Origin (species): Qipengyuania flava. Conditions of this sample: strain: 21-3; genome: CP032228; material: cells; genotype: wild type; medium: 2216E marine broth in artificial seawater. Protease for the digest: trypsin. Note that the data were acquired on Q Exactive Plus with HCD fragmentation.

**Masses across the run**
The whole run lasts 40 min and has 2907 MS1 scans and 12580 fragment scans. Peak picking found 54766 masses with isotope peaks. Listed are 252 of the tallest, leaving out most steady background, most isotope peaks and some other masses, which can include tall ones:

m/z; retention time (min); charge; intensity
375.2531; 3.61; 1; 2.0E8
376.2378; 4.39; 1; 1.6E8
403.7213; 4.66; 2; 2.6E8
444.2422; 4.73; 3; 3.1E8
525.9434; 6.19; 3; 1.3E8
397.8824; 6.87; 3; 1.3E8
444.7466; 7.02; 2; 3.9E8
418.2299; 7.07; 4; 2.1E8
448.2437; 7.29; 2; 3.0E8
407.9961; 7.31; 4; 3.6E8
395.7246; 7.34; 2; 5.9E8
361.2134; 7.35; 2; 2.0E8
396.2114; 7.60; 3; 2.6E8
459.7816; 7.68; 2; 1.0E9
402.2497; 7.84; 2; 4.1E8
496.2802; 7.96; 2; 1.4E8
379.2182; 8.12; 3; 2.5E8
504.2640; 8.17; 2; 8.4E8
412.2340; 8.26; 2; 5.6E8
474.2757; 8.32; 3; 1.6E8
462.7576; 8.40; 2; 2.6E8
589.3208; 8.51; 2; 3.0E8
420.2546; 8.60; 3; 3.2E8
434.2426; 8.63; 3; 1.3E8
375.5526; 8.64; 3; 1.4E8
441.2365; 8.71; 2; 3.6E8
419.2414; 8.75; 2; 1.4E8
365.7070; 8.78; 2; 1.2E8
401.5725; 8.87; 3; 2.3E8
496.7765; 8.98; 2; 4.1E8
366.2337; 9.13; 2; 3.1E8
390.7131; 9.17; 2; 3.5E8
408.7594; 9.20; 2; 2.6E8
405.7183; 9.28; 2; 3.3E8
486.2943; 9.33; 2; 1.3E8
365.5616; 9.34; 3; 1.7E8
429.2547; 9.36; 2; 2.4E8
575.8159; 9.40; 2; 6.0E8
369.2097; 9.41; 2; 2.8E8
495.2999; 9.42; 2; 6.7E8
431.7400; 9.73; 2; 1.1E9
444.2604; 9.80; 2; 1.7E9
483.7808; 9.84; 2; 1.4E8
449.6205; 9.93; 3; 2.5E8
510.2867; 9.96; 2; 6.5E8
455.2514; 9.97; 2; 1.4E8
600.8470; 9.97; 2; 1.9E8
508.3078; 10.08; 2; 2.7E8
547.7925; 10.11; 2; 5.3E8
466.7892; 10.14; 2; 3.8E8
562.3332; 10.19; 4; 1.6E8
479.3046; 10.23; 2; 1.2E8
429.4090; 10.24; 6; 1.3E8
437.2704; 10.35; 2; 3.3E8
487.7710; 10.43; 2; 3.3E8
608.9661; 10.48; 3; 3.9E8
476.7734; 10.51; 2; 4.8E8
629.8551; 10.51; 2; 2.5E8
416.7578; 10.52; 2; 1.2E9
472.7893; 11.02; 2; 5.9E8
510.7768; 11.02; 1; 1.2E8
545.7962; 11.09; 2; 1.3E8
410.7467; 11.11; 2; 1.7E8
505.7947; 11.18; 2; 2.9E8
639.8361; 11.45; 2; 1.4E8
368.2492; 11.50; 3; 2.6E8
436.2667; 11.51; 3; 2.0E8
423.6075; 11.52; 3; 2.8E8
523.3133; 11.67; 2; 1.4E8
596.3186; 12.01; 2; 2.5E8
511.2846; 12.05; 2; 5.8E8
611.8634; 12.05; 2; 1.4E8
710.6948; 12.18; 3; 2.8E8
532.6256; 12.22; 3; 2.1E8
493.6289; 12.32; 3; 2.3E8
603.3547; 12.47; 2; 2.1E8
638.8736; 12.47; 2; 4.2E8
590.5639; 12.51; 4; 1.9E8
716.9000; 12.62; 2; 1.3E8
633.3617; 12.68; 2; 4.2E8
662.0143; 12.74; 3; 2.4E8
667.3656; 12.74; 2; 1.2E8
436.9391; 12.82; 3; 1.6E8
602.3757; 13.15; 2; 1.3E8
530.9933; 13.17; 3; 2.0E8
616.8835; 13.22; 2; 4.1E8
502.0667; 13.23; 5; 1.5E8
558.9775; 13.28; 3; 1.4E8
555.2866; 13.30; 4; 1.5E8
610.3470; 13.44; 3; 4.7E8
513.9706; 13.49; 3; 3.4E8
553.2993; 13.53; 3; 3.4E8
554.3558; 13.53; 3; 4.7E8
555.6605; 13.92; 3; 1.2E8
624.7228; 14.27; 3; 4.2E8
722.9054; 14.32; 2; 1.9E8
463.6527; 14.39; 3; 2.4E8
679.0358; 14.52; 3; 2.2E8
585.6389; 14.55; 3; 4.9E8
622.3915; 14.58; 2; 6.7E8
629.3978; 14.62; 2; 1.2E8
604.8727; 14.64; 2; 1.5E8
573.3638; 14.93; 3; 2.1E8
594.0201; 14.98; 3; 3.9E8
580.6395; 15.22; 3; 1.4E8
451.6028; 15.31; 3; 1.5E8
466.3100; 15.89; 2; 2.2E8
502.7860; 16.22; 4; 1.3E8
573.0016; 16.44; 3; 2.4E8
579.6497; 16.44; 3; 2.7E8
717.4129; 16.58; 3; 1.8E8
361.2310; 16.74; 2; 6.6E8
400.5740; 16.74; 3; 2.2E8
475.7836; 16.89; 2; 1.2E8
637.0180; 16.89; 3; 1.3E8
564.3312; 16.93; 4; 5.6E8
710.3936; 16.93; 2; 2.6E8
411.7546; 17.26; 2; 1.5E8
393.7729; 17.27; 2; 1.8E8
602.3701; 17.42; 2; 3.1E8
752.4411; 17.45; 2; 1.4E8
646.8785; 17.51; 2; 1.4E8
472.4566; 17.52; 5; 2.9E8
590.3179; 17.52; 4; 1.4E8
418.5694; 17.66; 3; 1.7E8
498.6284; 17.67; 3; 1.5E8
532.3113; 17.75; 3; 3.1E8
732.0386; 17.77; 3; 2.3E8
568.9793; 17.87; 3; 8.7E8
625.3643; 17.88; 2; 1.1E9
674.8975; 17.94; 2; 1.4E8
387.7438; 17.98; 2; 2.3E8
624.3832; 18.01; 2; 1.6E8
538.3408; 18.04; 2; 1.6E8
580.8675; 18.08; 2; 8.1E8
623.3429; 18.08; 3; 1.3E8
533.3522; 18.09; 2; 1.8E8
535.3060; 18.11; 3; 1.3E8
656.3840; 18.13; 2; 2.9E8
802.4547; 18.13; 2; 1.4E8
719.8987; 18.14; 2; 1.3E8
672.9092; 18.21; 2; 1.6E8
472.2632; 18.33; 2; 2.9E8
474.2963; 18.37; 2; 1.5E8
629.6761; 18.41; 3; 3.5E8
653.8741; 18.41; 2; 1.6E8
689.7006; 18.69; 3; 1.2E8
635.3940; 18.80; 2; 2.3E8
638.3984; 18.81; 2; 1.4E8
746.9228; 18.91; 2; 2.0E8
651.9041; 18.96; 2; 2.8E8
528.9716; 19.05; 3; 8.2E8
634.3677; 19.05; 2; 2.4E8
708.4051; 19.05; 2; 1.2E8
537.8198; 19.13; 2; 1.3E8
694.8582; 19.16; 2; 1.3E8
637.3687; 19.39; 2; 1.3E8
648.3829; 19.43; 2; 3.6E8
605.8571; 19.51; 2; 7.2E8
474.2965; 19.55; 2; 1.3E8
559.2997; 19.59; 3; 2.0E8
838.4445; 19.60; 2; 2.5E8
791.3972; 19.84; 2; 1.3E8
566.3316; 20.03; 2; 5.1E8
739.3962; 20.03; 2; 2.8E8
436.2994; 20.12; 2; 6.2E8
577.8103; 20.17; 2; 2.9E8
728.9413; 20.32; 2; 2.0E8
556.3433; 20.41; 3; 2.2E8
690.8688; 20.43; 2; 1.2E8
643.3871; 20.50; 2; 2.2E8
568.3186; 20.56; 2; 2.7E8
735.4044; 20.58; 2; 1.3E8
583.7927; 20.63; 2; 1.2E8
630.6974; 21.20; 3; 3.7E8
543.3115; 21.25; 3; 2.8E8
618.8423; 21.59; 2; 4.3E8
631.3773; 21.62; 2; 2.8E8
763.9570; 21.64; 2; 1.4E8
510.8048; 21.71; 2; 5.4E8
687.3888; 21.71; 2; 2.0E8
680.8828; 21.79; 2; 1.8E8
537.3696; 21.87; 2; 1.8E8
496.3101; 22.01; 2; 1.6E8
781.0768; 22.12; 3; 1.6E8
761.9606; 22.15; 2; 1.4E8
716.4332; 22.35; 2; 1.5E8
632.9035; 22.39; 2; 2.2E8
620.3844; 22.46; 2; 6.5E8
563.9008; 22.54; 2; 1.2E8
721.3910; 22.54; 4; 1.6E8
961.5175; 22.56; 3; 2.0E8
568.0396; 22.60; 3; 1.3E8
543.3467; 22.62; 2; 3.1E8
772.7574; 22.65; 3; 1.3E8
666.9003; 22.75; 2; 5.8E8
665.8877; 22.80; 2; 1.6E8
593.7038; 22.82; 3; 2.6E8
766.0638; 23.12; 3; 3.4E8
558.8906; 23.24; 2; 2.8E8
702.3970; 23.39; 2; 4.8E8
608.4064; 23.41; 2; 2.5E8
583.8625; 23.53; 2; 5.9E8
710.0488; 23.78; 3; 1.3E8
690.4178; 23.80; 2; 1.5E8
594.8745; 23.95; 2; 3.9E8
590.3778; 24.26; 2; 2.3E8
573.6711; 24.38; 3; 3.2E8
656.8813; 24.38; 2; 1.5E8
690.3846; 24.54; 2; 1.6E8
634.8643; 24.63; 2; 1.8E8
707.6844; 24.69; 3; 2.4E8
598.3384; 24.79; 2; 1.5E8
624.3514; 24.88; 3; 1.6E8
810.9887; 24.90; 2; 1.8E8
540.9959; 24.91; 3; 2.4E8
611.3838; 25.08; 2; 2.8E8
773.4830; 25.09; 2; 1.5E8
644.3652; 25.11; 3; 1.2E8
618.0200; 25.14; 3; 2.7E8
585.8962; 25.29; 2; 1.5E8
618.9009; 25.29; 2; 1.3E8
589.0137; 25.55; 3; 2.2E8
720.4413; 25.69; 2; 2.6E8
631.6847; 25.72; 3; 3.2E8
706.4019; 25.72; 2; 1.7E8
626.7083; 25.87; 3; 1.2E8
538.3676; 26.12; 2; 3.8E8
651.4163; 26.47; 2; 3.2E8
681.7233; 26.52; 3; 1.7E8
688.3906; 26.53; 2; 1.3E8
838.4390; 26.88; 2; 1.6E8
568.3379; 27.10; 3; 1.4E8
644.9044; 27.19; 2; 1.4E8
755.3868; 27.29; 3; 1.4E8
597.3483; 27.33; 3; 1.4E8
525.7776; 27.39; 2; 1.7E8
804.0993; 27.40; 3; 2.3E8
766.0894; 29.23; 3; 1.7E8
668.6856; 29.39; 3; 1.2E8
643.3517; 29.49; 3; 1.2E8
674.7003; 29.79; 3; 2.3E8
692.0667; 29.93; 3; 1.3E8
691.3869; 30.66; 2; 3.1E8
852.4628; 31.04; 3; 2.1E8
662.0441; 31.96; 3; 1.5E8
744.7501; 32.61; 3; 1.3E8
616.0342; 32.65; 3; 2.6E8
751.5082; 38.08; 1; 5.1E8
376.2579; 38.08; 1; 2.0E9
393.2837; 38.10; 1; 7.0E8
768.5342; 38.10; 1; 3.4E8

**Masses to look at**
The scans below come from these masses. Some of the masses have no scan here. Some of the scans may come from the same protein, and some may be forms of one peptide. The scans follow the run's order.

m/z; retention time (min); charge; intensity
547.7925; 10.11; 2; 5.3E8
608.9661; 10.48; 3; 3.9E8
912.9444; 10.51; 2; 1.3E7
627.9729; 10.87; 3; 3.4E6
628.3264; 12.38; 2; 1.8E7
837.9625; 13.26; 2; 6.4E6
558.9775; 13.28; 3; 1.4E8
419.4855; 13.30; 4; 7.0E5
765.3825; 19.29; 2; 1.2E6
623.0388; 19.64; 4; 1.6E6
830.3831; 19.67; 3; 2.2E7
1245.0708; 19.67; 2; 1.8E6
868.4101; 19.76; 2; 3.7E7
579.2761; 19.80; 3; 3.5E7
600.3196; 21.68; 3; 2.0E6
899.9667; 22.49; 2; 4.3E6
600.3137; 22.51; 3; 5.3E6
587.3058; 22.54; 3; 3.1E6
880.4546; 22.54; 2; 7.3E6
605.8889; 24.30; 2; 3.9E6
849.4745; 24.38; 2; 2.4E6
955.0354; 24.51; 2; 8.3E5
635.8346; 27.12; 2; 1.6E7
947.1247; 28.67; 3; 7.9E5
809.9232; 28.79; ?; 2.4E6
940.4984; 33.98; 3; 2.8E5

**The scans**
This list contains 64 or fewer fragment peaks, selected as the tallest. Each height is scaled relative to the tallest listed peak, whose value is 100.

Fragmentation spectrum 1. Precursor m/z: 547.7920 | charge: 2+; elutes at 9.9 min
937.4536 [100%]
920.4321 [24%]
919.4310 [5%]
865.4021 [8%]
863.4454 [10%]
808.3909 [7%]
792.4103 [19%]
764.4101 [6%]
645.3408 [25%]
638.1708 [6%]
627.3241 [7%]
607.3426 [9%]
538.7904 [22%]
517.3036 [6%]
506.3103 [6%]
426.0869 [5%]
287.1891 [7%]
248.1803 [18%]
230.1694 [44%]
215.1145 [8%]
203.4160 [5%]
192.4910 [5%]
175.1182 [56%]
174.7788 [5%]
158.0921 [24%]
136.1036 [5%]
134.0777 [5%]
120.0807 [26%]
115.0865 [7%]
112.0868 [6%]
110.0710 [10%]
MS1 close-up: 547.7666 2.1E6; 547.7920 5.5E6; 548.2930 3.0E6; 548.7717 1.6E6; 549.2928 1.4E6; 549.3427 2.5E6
Ion assignments: 175.12 y1 | 230.17 cleaved tag | 120.08 imm F | 645.34 b5 | 158.09 y1-NH3 | 538.79 prec-H2O++ | 792.41 b6 | 863.45 b7 | 215.11 y2-NH3 | 808.39 y8 | 627.32 b5-H2O | 287.19 b1 | 112.09 imm R-NH3 | 764.41 a6
Candidate: (+229.16)-GPSSSFAGR
Chance of being right: 80%

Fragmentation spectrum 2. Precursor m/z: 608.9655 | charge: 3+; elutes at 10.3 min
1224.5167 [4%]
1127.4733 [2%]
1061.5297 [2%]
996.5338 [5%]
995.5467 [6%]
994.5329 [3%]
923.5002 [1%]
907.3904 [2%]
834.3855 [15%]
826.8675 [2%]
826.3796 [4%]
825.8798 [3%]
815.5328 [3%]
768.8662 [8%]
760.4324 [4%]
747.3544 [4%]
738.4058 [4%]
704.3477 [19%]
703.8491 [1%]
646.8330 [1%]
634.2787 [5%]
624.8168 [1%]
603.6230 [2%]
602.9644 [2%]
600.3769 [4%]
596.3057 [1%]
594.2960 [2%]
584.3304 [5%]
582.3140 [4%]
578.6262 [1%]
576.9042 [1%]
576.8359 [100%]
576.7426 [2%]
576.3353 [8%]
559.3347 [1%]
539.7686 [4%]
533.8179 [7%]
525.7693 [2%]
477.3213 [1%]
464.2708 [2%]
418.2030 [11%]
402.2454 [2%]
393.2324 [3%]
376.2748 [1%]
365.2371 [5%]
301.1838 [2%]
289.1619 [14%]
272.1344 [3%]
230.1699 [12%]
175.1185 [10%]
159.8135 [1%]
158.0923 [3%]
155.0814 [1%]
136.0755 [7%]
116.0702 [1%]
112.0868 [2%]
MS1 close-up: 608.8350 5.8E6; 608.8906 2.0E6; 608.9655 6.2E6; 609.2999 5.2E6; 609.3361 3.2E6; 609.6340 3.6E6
Ion assignments: 704.35 b11++ | 289.16 y2 | 230.17 cleaved tag | 418.20 y3 | 175.12 y1 | 768.87 b12++ | 136.08 imm Y | 584.33 b4-NH3 | 634.28 y5 | 738.41 b6-NH3 | 1224.52 y10 | 539.77 b8++ | 826.38 b13++ M+1 | 747.35 y6 | 158.09 y1-NH3 | 825.88 b13++ | 272.13 y2-NH3 | 112.09 imm R-NH3 | 301.18 b4++ | 907.39 y7 | 1127.47 y9 | 602.96 prec-H2O+++ | 596.31 b9++ | 646.83 b10++
Candidate: (+229.16)-GGTRPGYC(+57.02)ITDENR
Chance of being right: 99%

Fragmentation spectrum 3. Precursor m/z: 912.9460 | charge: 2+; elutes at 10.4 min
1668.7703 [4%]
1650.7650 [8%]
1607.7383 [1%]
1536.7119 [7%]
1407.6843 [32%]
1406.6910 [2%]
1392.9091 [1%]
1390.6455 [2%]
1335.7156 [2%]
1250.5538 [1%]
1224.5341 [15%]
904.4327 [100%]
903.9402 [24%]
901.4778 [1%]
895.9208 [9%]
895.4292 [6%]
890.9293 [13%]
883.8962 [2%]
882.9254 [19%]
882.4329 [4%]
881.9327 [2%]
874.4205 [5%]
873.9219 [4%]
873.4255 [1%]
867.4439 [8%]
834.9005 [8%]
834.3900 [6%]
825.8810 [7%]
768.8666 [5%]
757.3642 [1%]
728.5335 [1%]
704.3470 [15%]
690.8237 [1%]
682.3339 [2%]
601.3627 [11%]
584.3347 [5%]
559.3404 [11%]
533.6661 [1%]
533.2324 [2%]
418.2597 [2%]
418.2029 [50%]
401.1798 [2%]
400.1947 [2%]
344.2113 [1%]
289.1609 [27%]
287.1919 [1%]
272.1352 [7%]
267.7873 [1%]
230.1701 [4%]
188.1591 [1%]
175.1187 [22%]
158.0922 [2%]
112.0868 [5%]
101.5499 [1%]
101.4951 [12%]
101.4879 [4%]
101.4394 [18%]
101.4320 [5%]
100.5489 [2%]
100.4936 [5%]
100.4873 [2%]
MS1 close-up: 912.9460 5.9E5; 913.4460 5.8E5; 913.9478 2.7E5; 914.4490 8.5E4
Same neutral mass as scan 2, in a different charge state and at about the same time. Recurring here: that scan's b11++, b12++, b13++, y1, y2, y3 and y10.
Ion assignments: 904.43 prec-NH3++ | 418.20 y3 | 1407.68 b11 | 289.16 y2 | 903.94 prec-H2O++ | 175.12 y1 | 704.35 b11++ | 1224.53 y10 | 601.36 b4 | 1650.77 b13 | 272.14 y2-NH3 | 825.88 b13++ | 1536.71 b12 | 768.87 b12++ | 584.33 b4-NH3 | 112.09 imm R-NH3 | 230.17 cleaved tag | 1390.65 b11-NH3 | 401.18 y3-NH3 | 158.09 y1-NH3 | 533.23 y4 | 400.19 y3-H2O | 344.21 b2 | 690.82 y11++ | 901.48 b7-NH3 | 287.19 b1
Candidate: (+229.16)-GGTRPGYC(+57.02)ITDENR
Chance of being right: 99%

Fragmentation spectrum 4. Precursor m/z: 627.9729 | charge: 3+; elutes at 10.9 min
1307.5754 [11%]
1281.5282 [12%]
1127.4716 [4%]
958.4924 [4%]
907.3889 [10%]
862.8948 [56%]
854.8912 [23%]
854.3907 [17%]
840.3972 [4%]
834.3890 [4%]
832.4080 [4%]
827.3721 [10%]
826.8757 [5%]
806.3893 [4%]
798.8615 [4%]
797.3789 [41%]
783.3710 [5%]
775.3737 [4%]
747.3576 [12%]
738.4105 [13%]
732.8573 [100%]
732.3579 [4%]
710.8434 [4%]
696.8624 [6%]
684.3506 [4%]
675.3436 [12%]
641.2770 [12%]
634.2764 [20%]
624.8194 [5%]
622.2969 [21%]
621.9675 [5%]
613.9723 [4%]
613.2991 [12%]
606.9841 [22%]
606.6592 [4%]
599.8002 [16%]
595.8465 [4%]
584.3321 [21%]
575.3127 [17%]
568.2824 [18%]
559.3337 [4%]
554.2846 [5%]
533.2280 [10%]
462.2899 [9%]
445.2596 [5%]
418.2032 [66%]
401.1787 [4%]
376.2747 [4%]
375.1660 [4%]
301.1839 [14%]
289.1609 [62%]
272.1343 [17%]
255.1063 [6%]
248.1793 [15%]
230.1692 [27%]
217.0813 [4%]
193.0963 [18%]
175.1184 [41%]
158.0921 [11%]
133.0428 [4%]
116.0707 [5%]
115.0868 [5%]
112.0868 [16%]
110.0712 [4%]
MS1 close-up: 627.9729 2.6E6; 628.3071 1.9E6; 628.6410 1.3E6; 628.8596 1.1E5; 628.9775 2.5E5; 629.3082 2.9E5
Ion assignments: -
Candidate: none found

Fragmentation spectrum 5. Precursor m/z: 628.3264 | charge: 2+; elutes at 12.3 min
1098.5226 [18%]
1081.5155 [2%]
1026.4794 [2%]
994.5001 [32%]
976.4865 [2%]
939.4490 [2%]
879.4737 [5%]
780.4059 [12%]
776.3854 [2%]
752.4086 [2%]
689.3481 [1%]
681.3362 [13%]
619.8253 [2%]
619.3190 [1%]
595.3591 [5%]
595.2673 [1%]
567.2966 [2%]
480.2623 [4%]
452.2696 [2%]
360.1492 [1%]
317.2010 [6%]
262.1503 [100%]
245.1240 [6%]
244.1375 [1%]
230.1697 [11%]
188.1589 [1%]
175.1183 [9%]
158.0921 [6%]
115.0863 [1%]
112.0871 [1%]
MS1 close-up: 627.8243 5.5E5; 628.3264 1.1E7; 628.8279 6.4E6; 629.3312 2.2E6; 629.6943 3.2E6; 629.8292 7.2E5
Ion assignments: 262.15 y2 | 994.50 b7 | 681.34 b4 | 780.41 b5 | 230.17 cleaved tag | 175.12 y1 | 317.20 b1 | 245.12 y2-NH3 | 158.09 y1-NH3 | 879.47 b6 | 480.26 b2 | 752.41 a5 | 567.30 b3 | 776.39 y7 | 939.45 y8 | 976.49 b7-H2O | 452.27 a2 | 619.83 prec-H2O++ M+1 | 619.32 prec-H2O++ | 360.15 y3-NH3 | 689.35 y6 | 244.14 y2-H2O | 112.09 imm R-NH3
Candidate: (+229.16)-SYSNVVDSR
Chance of being right: 99%

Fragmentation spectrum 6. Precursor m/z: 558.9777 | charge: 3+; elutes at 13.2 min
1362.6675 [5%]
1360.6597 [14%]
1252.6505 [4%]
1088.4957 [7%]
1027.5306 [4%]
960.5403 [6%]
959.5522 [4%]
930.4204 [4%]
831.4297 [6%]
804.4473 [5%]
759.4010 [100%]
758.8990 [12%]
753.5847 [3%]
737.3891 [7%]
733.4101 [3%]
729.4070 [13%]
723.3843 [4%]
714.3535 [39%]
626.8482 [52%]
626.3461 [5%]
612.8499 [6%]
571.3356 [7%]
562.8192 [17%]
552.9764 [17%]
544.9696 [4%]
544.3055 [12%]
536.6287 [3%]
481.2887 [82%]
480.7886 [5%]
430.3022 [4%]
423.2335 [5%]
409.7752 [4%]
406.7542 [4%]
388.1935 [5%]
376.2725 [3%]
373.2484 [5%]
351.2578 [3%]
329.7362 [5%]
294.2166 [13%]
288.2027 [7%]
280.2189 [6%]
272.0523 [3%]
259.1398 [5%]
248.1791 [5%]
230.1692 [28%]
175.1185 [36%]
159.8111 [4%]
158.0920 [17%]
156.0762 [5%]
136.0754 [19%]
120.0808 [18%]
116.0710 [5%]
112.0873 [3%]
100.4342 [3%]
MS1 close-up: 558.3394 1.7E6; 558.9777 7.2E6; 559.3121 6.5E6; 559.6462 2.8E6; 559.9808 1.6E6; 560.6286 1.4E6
Ion assignments: 481.29 b5++ | 626.85 b7++ | 714.35 y5 | 175.12 y1 | 230.17 cleaved tag | 136.08 imm Y | 120.08 imm F | 552.98 prec-H2O+++ | 158.09 y1-NH3 | 562.82 b6++ | 294.22 b1++ | 1088.50 y9 | 373.25 b3++ | 423.23 y3 | 259.14 y2-NH3 | 329.74 b2++ | 930.42 y7 | 112.09 imm R-NH3
Candidate: (+229.16)-K(+229.16)ASTDYQFTR
Chance of being right: 99%

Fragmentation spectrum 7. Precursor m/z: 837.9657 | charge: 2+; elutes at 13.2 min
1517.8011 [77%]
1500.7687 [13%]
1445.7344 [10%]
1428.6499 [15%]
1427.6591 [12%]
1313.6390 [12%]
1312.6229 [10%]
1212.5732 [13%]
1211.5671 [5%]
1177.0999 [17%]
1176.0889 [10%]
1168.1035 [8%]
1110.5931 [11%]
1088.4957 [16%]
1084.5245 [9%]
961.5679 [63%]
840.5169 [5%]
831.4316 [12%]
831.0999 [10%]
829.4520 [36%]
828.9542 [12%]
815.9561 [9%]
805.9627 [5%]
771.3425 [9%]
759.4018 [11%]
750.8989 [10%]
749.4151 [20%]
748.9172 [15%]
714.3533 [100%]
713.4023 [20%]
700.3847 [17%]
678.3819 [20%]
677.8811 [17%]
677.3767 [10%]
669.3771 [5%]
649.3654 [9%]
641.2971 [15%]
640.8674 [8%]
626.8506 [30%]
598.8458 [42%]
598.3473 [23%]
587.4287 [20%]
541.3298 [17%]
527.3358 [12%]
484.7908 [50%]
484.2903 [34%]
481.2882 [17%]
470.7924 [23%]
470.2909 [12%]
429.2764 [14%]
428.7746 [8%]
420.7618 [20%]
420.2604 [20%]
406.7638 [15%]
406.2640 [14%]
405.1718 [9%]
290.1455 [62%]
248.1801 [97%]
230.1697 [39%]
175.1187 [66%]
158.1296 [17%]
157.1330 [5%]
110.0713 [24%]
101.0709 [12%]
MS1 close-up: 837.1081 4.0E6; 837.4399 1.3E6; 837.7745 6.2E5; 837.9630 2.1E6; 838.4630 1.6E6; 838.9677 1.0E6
Same neutral mass as scan 6, at another charge and at about the same time. Shared peaks include that scan's b5++, b7++, y1, y5 and y9.
Ion assignments: 714.35 y5 | 175.12 y1 | 961.57 b5 | 230.17 cleaved tag | 829.45 prec-NH3++ | 626.85 b7++ | 587.43 b1 | 481.29 b5++ | 700.38 b8++ | 1088.50 y9 | 828.95 prec-H2O++ | 101.07 imm Q | 750.90 b9++
Candidate: (+229.16)-K(+229.16)ASTDYQFTR
Chance of being right: 95%

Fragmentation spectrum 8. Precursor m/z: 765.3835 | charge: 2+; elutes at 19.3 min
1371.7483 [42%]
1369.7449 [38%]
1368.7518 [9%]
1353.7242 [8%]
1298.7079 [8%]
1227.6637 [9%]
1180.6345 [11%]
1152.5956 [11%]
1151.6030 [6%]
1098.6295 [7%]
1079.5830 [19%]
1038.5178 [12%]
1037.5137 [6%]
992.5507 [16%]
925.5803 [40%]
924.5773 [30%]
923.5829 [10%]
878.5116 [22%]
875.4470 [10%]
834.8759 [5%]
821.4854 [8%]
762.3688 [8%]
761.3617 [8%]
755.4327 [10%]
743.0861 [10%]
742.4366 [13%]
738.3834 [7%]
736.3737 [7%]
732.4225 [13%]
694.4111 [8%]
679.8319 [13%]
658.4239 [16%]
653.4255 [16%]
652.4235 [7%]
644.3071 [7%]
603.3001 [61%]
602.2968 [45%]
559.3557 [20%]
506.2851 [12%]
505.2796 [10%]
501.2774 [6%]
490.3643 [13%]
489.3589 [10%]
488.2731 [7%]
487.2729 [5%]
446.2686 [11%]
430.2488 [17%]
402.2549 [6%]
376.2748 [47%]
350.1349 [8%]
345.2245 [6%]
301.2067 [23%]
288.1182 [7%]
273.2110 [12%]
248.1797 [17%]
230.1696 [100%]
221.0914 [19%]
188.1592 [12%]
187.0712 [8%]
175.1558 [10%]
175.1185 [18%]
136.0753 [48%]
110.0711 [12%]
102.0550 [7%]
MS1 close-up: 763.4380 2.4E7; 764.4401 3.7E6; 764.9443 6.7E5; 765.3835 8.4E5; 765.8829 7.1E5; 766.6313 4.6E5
Ion assignments: 136.08 imm Y | 878.51 y8 | 559.36 y5 | 221.09 b2 | 1079.58 y10 | 175.12 y1 | 658.42 y6 | 992.55 y9 | 1180.63 y11 | 446.27 y4 | 821.49 y7 | 350.13 b3 | 102.06 imm E | 288.12 GET internal | 345.22 y3
Candidate: YGETSNGYVLTGLR
Chance of being right: 99%

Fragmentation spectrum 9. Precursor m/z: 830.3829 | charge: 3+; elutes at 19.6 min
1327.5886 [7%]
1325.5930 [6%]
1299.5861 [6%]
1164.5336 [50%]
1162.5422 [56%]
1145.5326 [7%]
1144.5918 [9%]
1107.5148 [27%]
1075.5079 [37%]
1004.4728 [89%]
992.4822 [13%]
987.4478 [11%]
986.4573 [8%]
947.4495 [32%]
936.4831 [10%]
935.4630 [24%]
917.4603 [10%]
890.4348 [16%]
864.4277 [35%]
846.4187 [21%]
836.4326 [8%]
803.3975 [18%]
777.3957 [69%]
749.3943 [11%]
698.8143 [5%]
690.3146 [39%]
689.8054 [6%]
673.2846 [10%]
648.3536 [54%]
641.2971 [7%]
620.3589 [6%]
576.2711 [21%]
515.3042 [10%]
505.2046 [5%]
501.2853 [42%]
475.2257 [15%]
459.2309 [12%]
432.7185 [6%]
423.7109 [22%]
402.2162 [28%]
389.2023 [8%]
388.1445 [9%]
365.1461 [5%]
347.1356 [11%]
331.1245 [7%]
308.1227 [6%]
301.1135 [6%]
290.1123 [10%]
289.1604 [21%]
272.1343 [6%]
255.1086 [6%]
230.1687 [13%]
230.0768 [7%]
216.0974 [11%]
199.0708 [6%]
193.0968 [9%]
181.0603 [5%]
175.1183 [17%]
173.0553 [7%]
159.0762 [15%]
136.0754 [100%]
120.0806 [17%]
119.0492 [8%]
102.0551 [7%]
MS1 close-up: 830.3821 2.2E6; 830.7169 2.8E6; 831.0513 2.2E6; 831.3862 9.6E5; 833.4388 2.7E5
Ion assignments: 136.08 imm Y | 1004.47 y10 | 777.40 b5 | 1162.54 y12 | 648.35 b4 | 1164.53 b10 | 501.29 b3 | 690.31 y6 | 1075.51 y11 | 864.43 b6 | 947.45 y9 | 402.22 b2 | 1107.51 b9 | 935.46 b7 | 846.42 b6-H2O | 289.16 y2 | 576.27 y5 | 803.40 y7 | 120.08 imm F | 175.12 y1 | 890.43 y8 | 475.23 y4 | 159.08 SA internal | 230.17 cleaved tag | 992.48 b8 | 987.45 y10-NH3 | 216.10 NT internal | 917.46 b7-H2O | 290.11 GYS-H2O internal | 673.28 y6-NH3 | 986.46 y10-H2O | 836.43 a6 | 230.08 GDG internal | 1327.59 b11 | 173.06 GD internal | 102.06 imm E | 331.12 SAGD internal | 272.13 y2-NH3 | 301.11 GEN internal | 308.12 GYS internal | 620.36 a4 | 1325.59 y13
Candidate: (+229.16)-GDVFESAGDGYSAGGSLNTGENR
Chance of being right: 99%

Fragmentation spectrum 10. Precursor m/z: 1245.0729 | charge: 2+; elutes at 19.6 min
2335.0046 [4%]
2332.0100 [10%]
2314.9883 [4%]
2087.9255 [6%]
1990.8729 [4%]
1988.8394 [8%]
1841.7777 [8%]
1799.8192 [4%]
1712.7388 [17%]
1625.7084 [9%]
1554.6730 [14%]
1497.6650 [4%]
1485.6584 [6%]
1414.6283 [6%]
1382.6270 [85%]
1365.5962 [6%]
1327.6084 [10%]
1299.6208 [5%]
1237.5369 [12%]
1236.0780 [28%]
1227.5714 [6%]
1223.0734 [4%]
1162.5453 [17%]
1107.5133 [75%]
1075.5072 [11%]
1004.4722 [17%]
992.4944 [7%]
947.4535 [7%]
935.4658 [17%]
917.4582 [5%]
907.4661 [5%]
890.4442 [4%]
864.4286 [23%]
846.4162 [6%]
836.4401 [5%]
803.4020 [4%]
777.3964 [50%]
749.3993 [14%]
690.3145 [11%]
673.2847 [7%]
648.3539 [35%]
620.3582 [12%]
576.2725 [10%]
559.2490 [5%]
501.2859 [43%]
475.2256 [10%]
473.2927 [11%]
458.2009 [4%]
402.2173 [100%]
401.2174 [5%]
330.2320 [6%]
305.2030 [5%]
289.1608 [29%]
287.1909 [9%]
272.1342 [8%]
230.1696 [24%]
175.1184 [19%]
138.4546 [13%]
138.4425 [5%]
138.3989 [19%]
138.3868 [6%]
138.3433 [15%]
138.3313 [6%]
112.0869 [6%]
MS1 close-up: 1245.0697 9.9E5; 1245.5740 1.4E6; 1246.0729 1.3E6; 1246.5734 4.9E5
Same neutral mass as scan 9, in a different charge state and at about the same time. Shared peaks include scan 9's y4, y5, y6, y7, y9, y10, y11 and y12.
Ion assignments: 402.22 b2 | 1382.63 y14 | 1107.51 b9 | 777.40 b5 | 501.29 b3 | 648.35 b4 | 289.16 y2 | 1236.08 prec-H2O++ | 230.17 cleaved tag | 864.43 b6 | 175.12 y1 | 1162.55 y12 | 935.47 b7 | 1004.47 y10 | 1712.74 y18 | 1554.67 y16 | 749.40 a5 | 620.36 a4 | 1075.51 y11 | 473.29 a3 | 690.31 y6 | 475.23 y4 | 1327.61 b11 | 576.27 y5 | 287.19 b1 | 1625.71 y17 | 272.13 y2-NH3 | 1841.78 y19 | 1988.84 y20 | 992.49 b8 | 673.28 y6-NH3 | 947.45 y9 | 1365.60 y14-NH3 | 1485.66 b13 | 2087.93 y21 | 112.09 imm R-NH3 | 1414.63 b12 | 846.42 b6-H2O | 907.47 a7 | 917.46 b7-H2O | 559.25 y5-NH3 | 458.20 y4-NH3 | 1497.67 y15 | 803.40 y7 | 1799.82 b17
Candidate: (+229.16)-GDVFESAGDGYSAGGSLNTGENR
Chance of being right: 99%

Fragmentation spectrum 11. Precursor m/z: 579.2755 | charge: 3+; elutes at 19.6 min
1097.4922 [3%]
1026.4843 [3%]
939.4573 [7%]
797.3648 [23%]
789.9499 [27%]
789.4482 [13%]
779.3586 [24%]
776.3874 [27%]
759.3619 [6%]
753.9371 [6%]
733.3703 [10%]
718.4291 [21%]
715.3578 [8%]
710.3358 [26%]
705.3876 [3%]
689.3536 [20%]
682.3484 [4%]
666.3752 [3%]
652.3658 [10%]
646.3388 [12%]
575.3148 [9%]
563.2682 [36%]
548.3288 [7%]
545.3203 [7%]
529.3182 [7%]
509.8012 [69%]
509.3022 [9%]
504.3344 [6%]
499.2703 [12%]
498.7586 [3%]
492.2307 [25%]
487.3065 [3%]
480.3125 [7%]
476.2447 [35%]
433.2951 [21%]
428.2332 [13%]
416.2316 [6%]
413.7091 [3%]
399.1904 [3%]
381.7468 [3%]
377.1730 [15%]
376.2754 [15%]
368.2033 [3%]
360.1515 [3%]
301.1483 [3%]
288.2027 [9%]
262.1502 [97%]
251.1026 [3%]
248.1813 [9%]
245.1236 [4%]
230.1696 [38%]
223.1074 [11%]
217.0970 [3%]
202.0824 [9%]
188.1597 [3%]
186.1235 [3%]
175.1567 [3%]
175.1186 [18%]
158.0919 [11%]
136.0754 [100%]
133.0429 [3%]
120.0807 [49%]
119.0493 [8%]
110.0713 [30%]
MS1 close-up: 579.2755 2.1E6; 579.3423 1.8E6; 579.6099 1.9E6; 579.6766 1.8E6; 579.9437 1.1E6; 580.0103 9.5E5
Relative to scan 5, the neutral mass is about 480.17 Da heavier. Shared peaks include that scan's y1, y2, y6, y7 and y8. Shifted by that mass: scan 5's b1 to 797.36 (b5 here).
Ion assignments: 136.08 imm Y | 262.15 y2 | 120.08 imm F | 230.17 cleaved tag | 563.27 b3 | 476.24 y4 | 776.39 y7 | 710.34 b4 | 492.23 b2 | 779.36 b5-H2O | 797.36 b5 | 689.35 y6 | 175.12 y1 | 377.17 y3 | 428.23 b2-CH4SO | 499.27 b3-CH4SO | 646.34 b4-CH4SO | 158.09 y1-NH3 | 223.11 SY-CO internal | 733.37 b5-CH4SO | 575.31 y5 | 202.08 SN internal | 939.46 y8 | 759.36 y7-NH3 | 245.12 y2-NH3 | 1026.48 y9 | 251.10 SY internal | 360.15 y3-NH3 | 301.15 SNV internal
Candidate: (+229.16)-M(+15.99)DAFSYSNVVDSR
Chance of being right: 99%

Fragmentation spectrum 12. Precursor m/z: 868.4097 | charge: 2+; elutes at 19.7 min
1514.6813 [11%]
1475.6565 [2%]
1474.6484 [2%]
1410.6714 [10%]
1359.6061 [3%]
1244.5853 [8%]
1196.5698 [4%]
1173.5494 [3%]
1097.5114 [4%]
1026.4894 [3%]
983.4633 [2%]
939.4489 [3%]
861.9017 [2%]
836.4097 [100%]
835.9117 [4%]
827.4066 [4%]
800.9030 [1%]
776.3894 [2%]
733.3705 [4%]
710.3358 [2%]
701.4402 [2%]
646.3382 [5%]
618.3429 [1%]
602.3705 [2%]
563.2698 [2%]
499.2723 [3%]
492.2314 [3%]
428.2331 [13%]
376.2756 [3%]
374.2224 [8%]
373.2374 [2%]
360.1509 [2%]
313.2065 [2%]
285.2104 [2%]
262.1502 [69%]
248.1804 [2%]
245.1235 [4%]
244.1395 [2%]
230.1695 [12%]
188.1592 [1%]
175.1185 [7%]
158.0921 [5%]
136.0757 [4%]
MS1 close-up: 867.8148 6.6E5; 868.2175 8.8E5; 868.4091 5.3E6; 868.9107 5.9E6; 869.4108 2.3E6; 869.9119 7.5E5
The same neutral mass as scan 11, at another charge and at about the same time. Recurring here: that scan's b2, b3, b4, y1, y2, y7, y8 and y9.
Ion assignments: 836.41 prec-CH4SO++ | 262.15 y2 | 428.23 b2-CH4SO | 230.17 cleaved tag | 1410.67 b11-CH4SO | 1244.59 y11 | 175.12 y1 | 158.09 y1-NH3 | 646.34 b4-CH4SO | 1097.51 b8-CH4SO | 136.08 imm Y | 733.37 b5-CH4SO | 245.12 y2-NH3 | 1196.57 b9-CH4SO | 1026.49 y9 | 1359.61 y12 | 499.27 b3-CH4SO | 492.23 b2 | 939.45 y8 | 1173.55 y10 | 360.15 y3-NH3 | 983.46 b7-CH4SO | 710.34 b4 | 563.27 b3 | 776.39 y7 | 244.14 y2-H2O
Candidate: (+229.16)-M(+15.99)DAFSYSNVVDSR
Chance of being right: 99%

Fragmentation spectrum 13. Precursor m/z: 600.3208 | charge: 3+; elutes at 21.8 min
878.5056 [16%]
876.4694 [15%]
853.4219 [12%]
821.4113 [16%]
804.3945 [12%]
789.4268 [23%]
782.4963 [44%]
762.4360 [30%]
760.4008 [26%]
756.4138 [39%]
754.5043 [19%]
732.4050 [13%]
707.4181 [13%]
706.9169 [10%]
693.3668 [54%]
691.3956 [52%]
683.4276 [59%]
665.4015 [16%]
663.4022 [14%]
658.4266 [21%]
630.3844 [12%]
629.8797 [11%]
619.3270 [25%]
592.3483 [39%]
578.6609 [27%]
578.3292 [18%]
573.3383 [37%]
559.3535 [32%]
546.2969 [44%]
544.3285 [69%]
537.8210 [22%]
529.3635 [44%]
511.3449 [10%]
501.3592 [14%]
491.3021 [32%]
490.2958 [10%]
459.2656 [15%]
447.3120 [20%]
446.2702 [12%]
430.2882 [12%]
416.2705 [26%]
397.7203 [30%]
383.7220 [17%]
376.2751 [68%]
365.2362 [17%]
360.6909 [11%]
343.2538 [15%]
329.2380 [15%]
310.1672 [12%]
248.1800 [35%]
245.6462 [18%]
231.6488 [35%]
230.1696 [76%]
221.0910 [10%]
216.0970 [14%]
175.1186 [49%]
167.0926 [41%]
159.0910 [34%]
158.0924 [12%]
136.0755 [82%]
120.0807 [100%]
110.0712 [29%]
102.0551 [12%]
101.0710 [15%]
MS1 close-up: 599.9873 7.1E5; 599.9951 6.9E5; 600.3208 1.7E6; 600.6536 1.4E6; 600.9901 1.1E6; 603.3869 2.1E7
Ion assignments: 120.08 imm F | 230.17 cleaved tag | 544.33 b3 | 693.37 y6 | 691.40 b4 | 175.12 y1 | 546.30 y5 | 762.44 b5 | 343.25 b1 | 459.27 y4 | 876.47 b6 | 101.07 imm Q | 663.40 a4 | 158.09 y1-NH3 | 430.29 b2 | 804.39 y7-NH3
Candidate: (+229.16)-LSNFANTQFSGQVR as its M+1 isotope
Chance of being right: 99%

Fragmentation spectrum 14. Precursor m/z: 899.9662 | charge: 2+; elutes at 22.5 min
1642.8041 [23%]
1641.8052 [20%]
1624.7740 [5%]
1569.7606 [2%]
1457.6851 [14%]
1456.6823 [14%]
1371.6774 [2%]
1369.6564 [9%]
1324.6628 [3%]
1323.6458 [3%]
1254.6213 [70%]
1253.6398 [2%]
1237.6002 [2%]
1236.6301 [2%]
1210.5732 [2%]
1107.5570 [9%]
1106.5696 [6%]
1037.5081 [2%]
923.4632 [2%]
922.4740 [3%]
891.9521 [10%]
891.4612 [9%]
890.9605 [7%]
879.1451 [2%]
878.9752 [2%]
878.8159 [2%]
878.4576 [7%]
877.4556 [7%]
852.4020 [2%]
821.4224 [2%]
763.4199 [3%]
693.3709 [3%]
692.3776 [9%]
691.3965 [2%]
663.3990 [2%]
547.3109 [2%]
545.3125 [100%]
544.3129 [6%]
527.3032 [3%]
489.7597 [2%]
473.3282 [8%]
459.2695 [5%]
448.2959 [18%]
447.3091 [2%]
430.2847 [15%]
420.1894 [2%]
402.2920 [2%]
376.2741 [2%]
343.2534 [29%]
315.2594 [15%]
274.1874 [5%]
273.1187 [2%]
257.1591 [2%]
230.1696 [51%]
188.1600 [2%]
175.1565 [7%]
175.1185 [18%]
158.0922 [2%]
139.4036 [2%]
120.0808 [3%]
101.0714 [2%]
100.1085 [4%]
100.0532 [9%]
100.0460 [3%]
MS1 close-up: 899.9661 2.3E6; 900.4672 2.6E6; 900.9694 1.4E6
Ion assignments: 545.31 b3 | 1254.62 y11 | 230.17 cleaved tag | 343.25 b1 | 175.12 y1 | 315.26 a1 | 430.28 b2 | 1457.69 y13 M+1 | 1456.68 y13 | 891.46 prec-NH3++ | 692.38 b4 | 1107.56 y10 | 1369.66 y12 | 890.96 prec-H2O++ | 878.46 b6 M+1 | 877.46 b6 | 1106.57 b8 | 274.19 y2 | 459.27 y4 | 693.37 y6 | 1323.65 b10-NH3 | 120.08 imm F | 763.42 b5 | 922.47 y8 | 527.30 b3-H2O | 257.16 y2-NH3 | 158.09 y1-NH3 | 1253.64 b9 | 1237.60 y11-NH3 | 821.42 y7 | 101.07 imm Q | 273.12 SGQ internal | 420.19 QFSG internal | 1236.63 b9-NH3 | 402.29 a2
Candidate: (+229.16)-LSN(+0.98)FANTQFSGQVR
Chance of being right: 99%

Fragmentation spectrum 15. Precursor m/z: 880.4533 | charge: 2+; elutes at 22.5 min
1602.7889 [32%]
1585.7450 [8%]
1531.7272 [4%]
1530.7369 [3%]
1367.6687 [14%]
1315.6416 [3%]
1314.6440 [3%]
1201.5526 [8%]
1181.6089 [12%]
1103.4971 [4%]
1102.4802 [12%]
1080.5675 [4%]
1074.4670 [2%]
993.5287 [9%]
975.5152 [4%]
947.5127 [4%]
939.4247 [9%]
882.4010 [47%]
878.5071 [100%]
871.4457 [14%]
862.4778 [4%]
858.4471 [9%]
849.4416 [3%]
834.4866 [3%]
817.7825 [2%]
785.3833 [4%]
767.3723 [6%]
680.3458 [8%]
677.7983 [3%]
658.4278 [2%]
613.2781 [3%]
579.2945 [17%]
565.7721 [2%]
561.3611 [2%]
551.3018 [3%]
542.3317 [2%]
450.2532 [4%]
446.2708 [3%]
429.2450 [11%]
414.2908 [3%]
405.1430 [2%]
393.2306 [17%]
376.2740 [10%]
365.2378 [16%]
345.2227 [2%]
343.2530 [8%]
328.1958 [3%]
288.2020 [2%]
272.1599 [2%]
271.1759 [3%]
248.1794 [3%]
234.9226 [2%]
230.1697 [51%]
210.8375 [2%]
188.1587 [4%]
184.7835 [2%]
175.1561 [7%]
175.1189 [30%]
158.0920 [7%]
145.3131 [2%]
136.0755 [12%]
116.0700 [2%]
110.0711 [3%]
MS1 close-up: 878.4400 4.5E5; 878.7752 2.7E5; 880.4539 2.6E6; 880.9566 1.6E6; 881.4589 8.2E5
Relative to scan 8, the neutral mass is about 230.14 Da heavier. Shared peaks include that scan's y1, y3, y4, y6 and y8.
Ion assignments: 878.51 y8 | 230.17 cleaved tag | 882.40 b6 | 175.12 y1 | 393.23 b1 | 579.29 b3 | 365.24 a1 | 871.45 prec-H2O++ | 1367.67 y13 | 1181.61 y11 | 136.08 imm Y | 1102.48 b8 | 429.25 y4-NH3 | 939.42 b7 | 993.53 y9 | 1201.55 b9 | 680.35 b4 | 158.09 y1-NH3 | 767.37 b5 | 975.52 y9-H2O | 1080.57 y10 | 450.25 b2 | 328.20 y3-NH3 | 551.30 a3 | 1315.64 b10 M+1 | 446.27 y4 | 271.18 y2-NH3 | 1314.64 b10 | 288.20 y2 | 542.33 y5-NH3 | 658.43 y6 | 272.16 LTG internal | 345.22 y3
Candidate: (+229.16)-YGETSN(+0.98)GYVLTGLR
Chance of being right: 99%

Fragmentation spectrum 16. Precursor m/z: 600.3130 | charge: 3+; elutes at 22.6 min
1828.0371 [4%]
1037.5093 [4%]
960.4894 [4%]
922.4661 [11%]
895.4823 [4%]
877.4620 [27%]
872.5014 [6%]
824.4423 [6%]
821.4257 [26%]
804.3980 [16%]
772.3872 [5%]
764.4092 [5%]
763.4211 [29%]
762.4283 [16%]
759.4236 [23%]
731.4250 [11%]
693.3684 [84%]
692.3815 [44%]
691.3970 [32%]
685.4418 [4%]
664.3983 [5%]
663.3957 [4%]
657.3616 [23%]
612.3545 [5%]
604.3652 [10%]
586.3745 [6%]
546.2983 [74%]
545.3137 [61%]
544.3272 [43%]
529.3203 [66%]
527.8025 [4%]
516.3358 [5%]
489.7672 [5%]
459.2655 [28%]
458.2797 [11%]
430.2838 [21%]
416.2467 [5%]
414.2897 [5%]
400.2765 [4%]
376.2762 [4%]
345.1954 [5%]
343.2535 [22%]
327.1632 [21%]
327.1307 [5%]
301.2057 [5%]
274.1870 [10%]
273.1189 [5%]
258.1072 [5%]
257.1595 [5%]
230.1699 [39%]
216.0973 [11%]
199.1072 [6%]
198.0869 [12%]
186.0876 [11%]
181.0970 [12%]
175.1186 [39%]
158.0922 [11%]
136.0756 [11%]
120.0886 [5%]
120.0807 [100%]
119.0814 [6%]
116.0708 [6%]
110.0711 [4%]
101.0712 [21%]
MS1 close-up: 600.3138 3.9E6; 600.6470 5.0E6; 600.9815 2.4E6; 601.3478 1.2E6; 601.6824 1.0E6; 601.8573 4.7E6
Same neutral mass as scan 14, at another charge and at about the same time. A modification may sit on another residue here, which would move the fragments between the two sites. The peaks in common include that scan's b2, b6, y1, y2, y4, y6, y7 and y8.
Ion assignments: 120.08 imm F | 693.37 y6 | 546.30 y5 | 544.33 b3 | 175.12 y1 | 230.17 cleaved tag | 691.40 b4 | 459.27 y4 | 877.46 b6 | 821.43 y7 | 343.25 b1 | 101.07 imm Q | 430.28 b2 | 762.43 b5 | 804.40 y7-NH3 | 922.47 y8 | 186.09 GQ internal | 158.09 y1-NH3 | 274.19 y2 | 257.16 y2-NH3 | 273.12 SGQ internal | 516.34 a3 | 1037.51 y9 | 960.49 b7-H2O
Candidate: (+229.16)-LSNFAN(+0.98)TQFSGQVR
Chance of being right: 55%
Close rivals: (+229.16)-LSN(+0.98)FANTQFSGQVR (35%)

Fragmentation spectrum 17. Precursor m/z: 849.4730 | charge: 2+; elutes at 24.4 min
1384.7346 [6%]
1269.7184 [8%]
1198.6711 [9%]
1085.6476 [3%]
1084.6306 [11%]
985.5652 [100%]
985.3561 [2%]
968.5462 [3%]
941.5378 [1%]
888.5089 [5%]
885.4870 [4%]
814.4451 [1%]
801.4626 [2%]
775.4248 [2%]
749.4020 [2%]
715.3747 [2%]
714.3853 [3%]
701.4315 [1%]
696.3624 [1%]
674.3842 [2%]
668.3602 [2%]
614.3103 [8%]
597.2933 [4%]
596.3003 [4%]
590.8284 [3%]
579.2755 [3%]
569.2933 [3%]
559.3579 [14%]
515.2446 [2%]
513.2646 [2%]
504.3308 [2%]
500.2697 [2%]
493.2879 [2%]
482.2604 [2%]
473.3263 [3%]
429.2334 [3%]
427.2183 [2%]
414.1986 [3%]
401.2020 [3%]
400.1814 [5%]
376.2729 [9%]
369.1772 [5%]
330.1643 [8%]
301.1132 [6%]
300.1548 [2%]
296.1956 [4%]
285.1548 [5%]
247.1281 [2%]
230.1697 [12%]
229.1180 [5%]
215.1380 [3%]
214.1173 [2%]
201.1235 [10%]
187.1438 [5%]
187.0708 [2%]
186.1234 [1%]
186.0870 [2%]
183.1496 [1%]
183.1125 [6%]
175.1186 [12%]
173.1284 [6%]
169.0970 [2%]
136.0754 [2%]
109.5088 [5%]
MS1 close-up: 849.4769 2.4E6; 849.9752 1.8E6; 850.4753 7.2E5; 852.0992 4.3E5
Ion assignments: 985.57 y9 | 559.36 y5 | 175.12 y1 | 1084.63 y10 | 201.12 b2 | 1198.67 y11 | 614.31 b6 | 1269.72 y12 | 330.16 TLD internal | 1384.73 y13 | 183.11 b2-H2O | 173.13 a2 | 301.11 DAN internal | 229.12 LD internal | 400.18 DANV internal | 888.51 y8 | 187.14 TL-CO internal | 285.15 ANV internal | 597.29 b6-NH3 | 296.20 b3-H2O | 596.30 b6-H2O | 968.55 y9-NH3 | 429.23 b4 | 590.83 y11-H2O++ | 414.20 LDAN internal | 401.20 TLDA internal | 215.14 TL internal | 186.09 AN internal | 482.26 b5-H2O | 187.07 DA internal | 427.22 PLTD internal | 300.15 LDA internal | 500.27 b5 | 775.42 y7 | 674.38 y6 | 493.29 y9++ | 214.12 NV internal | 696.36 b7-NH3 | 186.12 NV-CO internal
Candidate: VTLDANVPLTDTLAVR
Chance of being right: 99%

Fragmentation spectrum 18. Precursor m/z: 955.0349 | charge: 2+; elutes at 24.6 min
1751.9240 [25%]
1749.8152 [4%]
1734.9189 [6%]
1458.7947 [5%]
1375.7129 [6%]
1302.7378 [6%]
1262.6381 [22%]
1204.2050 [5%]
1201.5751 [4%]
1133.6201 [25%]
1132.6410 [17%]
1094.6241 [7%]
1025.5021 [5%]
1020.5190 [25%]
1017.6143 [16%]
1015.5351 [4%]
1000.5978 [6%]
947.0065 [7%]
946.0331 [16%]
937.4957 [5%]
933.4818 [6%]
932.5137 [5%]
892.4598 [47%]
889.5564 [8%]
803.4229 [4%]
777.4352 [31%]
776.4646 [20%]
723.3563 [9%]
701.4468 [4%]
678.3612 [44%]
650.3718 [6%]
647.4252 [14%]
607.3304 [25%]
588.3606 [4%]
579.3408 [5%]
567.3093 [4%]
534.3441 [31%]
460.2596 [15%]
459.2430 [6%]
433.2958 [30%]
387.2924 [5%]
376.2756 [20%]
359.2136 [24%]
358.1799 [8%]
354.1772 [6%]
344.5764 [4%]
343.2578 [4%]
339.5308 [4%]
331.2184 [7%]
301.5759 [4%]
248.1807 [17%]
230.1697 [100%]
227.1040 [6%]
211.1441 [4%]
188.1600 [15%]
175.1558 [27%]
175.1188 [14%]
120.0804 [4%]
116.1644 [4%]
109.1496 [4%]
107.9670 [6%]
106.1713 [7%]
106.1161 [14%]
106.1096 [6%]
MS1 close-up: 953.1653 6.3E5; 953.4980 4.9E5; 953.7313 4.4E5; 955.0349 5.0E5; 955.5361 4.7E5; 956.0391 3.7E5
Ion assignments: -
Candidate: no confident match

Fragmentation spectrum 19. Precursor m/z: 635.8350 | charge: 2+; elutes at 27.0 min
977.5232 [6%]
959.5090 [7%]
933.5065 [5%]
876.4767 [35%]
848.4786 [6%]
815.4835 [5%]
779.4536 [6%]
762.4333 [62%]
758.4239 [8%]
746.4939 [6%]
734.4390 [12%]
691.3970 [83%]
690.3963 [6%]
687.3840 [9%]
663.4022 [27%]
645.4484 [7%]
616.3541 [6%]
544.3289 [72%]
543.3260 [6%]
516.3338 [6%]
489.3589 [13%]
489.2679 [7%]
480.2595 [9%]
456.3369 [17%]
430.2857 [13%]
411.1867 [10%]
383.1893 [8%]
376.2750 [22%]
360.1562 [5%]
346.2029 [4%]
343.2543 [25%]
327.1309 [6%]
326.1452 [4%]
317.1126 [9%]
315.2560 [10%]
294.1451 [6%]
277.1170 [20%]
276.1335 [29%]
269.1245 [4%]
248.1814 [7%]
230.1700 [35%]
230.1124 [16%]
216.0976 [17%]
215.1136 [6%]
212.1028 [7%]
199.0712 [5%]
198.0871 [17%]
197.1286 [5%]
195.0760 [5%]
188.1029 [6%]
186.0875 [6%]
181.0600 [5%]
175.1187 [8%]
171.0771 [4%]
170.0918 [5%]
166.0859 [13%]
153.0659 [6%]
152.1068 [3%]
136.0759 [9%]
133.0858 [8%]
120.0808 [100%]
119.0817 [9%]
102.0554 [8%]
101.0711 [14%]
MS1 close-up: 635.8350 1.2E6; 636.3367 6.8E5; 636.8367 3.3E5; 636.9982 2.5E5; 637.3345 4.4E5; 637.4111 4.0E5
Ion assignments: 120.08 imm F | 691.40 b4 | 544.33 b3 | 762.43 b5 | 876.48 b6 | 230.17 cleaved tag | 276.13 y2-H2O | 663.40 a4 | 343.25 b1 | 277.12 y2-NH3 | 216.10 NT internal | 198.09 NT-H2O internal | 230.11 TQ internal | 101.07 imm Q | 166.09 y1 | 430.29 b2 | 734.44 a5 | 315.26 a1 | 959.51 b7-H2O | 212.10 TQ-H2O internal | 188.10 NT-CO internal | 977.52 b7 | 186.09 AN internal | 848.48 a6 | 516.33 a3 | 294.15 y2
Candidate: (+229.16)-LSNFANTQF
Chance of being right: 99%

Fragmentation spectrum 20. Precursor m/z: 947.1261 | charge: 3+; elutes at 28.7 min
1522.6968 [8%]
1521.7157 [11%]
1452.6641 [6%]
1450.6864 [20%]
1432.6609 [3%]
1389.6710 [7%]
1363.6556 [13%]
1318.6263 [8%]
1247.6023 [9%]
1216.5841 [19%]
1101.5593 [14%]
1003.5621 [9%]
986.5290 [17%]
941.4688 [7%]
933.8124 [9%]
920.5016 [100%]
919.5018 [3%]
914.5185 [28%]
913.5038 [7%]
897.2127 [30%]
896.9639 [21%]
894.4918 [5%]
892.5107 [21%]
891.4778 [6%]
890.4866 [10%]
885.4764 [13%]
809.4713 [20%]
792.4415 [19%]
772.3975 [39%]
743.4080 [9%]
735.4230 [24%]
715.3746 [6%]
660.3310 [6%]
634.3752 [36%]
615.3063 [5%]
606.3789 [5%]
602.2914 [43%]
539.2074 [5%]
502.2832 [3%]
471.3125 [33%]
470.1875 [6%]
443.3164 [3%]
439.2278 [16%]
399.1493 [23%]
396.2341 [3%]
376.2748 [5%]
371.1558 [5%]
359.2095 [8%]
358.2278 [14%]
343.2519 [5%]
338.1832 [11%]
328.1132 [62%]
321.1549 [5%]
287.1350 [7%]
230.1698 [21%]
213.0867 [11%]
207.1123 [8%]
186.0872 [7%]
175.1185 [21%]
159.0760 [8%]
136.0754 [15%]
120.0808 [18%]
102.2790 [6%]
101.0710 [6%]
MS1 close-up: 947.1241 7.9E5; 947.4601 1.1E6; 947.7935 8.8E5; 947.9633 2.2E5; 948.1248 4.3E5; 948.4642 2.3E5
Ion assignments: 920.50 b7 | 328.11 PDD internal | 602.29 y4 | 772.40 y6 | 634.38 b4 | 471.31 b3 | 735.42 b5 | 399.15 PDDA internal | 175.12 y1 | 892.51 a7 | 230.17 cleaved tag | 1450.69 y12 | 1216.58 y10 | 792.44 b6 | 120.08 imm F | 986.53 y8 | 439.23 y3 | 136.08 imm Y | 358.23 b2 | 1101.56 y9 | 1363.66 y11 | 885.48 y7 | 338.18 y2 | 213.09 PD internal | 1521.72 y13 | 1247.60 b10 | 159.08 TG internal | 1389.67 b12 | 287.14 TGQ internal | 186.09 GQ internal | 715.37 y5 | 470.19 PDDAA internal | 101.07 imm Q | 606.38 a4 | 321.15 y2-NH3 | 443.32 a3 | 1432.66 y12-H2O
Candidate: (+229.16)-GALYTGQPDDAASFDDTLGIYTYR
Chance of being right: 99%

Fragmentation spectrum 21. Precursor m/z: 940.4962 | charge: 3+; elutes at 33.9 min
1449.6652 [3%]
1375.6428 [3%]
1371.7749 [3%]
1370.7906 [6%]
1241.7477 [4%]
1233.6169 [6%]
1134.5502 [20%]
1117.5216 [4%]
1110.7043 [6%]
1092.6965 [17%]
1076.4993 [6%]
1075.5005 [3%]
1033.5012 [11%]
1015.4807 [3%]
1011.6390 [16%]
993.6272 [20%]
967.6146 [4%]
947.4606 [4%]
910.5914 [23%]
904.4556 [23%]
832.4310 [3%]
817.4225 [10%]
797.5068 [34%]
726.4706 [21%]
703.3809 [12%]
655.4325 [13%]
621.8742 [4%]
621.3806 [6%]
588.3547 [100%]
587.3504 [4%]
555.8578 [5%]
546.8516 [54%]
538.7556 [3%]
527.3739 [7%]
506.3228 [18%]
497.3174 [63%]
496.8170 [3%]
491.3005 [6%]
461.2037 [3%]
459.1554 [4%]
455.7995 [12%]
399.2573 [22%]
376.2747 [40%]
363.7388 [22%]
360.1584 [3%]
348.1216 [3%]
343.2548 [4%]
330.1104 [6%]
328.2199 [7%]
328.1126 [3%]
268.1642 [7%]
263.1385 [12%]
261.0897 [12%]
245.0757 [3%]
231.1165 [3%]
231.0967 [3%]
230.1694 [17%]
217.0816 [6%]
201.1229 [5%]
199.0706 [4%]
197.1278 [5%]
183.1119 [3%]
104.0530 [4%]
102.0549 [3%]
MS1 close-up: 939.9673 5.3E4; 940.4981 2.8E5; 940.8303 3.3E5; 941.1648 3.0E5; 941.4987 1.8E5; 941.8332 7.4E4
Ion assignments: 588.35 y3 | 376.27 y1 | 797.51 b6 | 904.46 y6 | 910.59 b7 | 726.47 b5 | 993.63 b8-H2O | 1134.55 y8 | 230.17 cleaved tag | 1092.70 b9-H2O | 1011.64 b8 | 655.43 b4 | 703.38 y4 | 261.09 ME internal | 1033.50 y7 | 817.42 y5 | 527.37 b3 | 1370.79 b11 | 330.11 MES-H2O internal | 1110.70 b9 | 491.30 y2 | 1233.62 y9 | 217.08 ES internal | 201.12 TV internal | 343.25 b1 | 199.07 ES-H2O internal | 1241.75 b10 | 1117.52 y8-NH3 | 104.05 imm M | 1015.48 y7-H2O | 328.11 DPD internal | 183.11 TV-H2O internal | 360.16 VME internal | 102.05 imm E | 348.12 MES internal | 231.10 TE internal | 231.12 VM internal | 461.20 TVME internal
Candidate: (+229.16)-LLAQAALTVMESEVTESNDPDK(+229.16)
Chance of being right: 99%

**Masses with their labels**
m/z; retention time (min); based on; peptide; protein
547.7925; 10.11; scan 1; (+229.16)-GPSSSFAGR (uncertain); TonB-dependent siderophore receptor (A0A5P6NER1), if the peptide is right
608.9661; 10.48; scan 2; (+229.16)-GGTRPGYC(+57.02)ITDENR; TonB-dependent siderophore receptor (A0A5P6NER1)
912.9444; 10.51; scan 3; (+229.16)-GGTRPGYC(+57.02)ITDENR; TonB-dependent siderophore receptor (A0A5P6NER1)
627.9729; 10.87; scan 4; unknown; -
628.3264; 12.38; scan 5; (+229.16)-SYSNVVDSR; TonB-dependent siderophore receptor (A0A5P6NER1)
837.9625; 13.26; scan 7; (+229.16)-K(+229.16)ASTDYQFTR; TonB-dependent siderophore receptor (A0A5P6NER1)
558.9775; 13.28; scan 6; (+229.16)-K(+229.16)ASTDYQFTR; TonB-dependent siderophore receptor (A0A5P6NER1)
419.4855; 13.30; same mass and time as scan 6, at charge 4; (+229.16)-K(+229.16)ASTDYQFTR; TonB-dependent siderophore receptor (A0A5P6NER1)
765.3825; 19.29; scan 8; YGETSNGYVLTGLR; TonB-dependent siderophore receptor (A0A5P6NER1)
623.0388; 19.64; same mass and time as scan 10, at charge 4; (+229.16)-GDVFESAGDGYSAGGSLNTGENR; TonB-dependent siderophore receptor (A0A5P6NER1)
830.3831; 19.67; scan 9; (+229.16)-GDVFESAGDGYSAGGSLNTGENR; TonB-dependent siderophore receptor (A0A5P6NER1)
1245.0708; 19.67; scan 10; (+229.16)-GDVFESAGDGYSAGGSLNTGENR; TonB-dependent siderophore receptor (A0A5P6NER1)
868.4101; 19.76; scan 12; (+229.16)-M(+15.99)DAFSYSNVVDSR; TonB-dependent siderophore receptor (A0A5P6NER1)
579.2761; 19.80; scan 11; (+229.16)-M(+15.99)DAFSYSNVVDSR; TonB-dependent siderophore receptor (A0A5P6NER1)
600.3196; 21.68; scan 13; (+229.16)-LSNFANTQFSGQVR as its M+1 isotope; TonB-dependent siderophore receptor (A0A5P6NER1)
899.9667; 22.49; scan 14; (+229.16)-LSN(+0.98)FANTQFSGQVR; TonB-dependent siderophore receptor (A0A5P6NER1)
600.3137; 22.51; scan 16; (+229.16)-LSNFAN(+0.98)TQFSGQVR (uncertain); TonB-dependent siderophore receptor (A0A5P6NER1)
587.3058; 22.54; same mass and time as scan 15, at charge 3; (+229.16)-YGETSN(+0.98)GYVLTGLR; TonB-dependent siderophore receptor (A0A5P6NER1)
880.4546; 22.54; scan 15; (+229.16)-YGETSN(+0.98)GYVLTGLR; TonB-dependent siderophore receptor (A0A5P6NER1)
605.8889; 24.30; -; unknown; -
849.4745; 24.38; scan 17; VTLDANVPLTDTLAVR; TonB-dependent siderophore receptor (A0A5P6NER1)
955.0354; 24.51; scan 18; unknown; -
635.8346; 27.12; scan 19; (+229.16)-LSNFANTQF; TonB-dependent siderophore receptor (A0A5P6NER1)
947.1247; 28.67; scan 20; (+229.16)-GALYTGQPDDAASFDDTLGIYTYR; TonB-dependent siderophore receptor (A0A5P6NER1)
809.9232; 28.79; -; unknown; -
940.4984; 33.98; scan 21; (+229.16)-LLAQAALTVMESEVTESNDPDK(+229.16); TonB-dependent siderophore receptor (A0A5P6NER1)

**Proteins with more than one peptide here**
- Scans 2, 3, 5, 6, 7, 8, 9, 10, 11, 12, 13, 14, 15, 16, 17, 19, 20 and 21: 11 peptides of TonB-dependent siderophore receptor (D0Y83_15210, A0A5P6NER1, Qipengyuania flava). These scans cover residues 192-201, 214-229, 342-355, 434-447, 500-512, 611-633, 649-670, 675-688 and 705-728 of its 788 residues. Scan 1 may belong here too.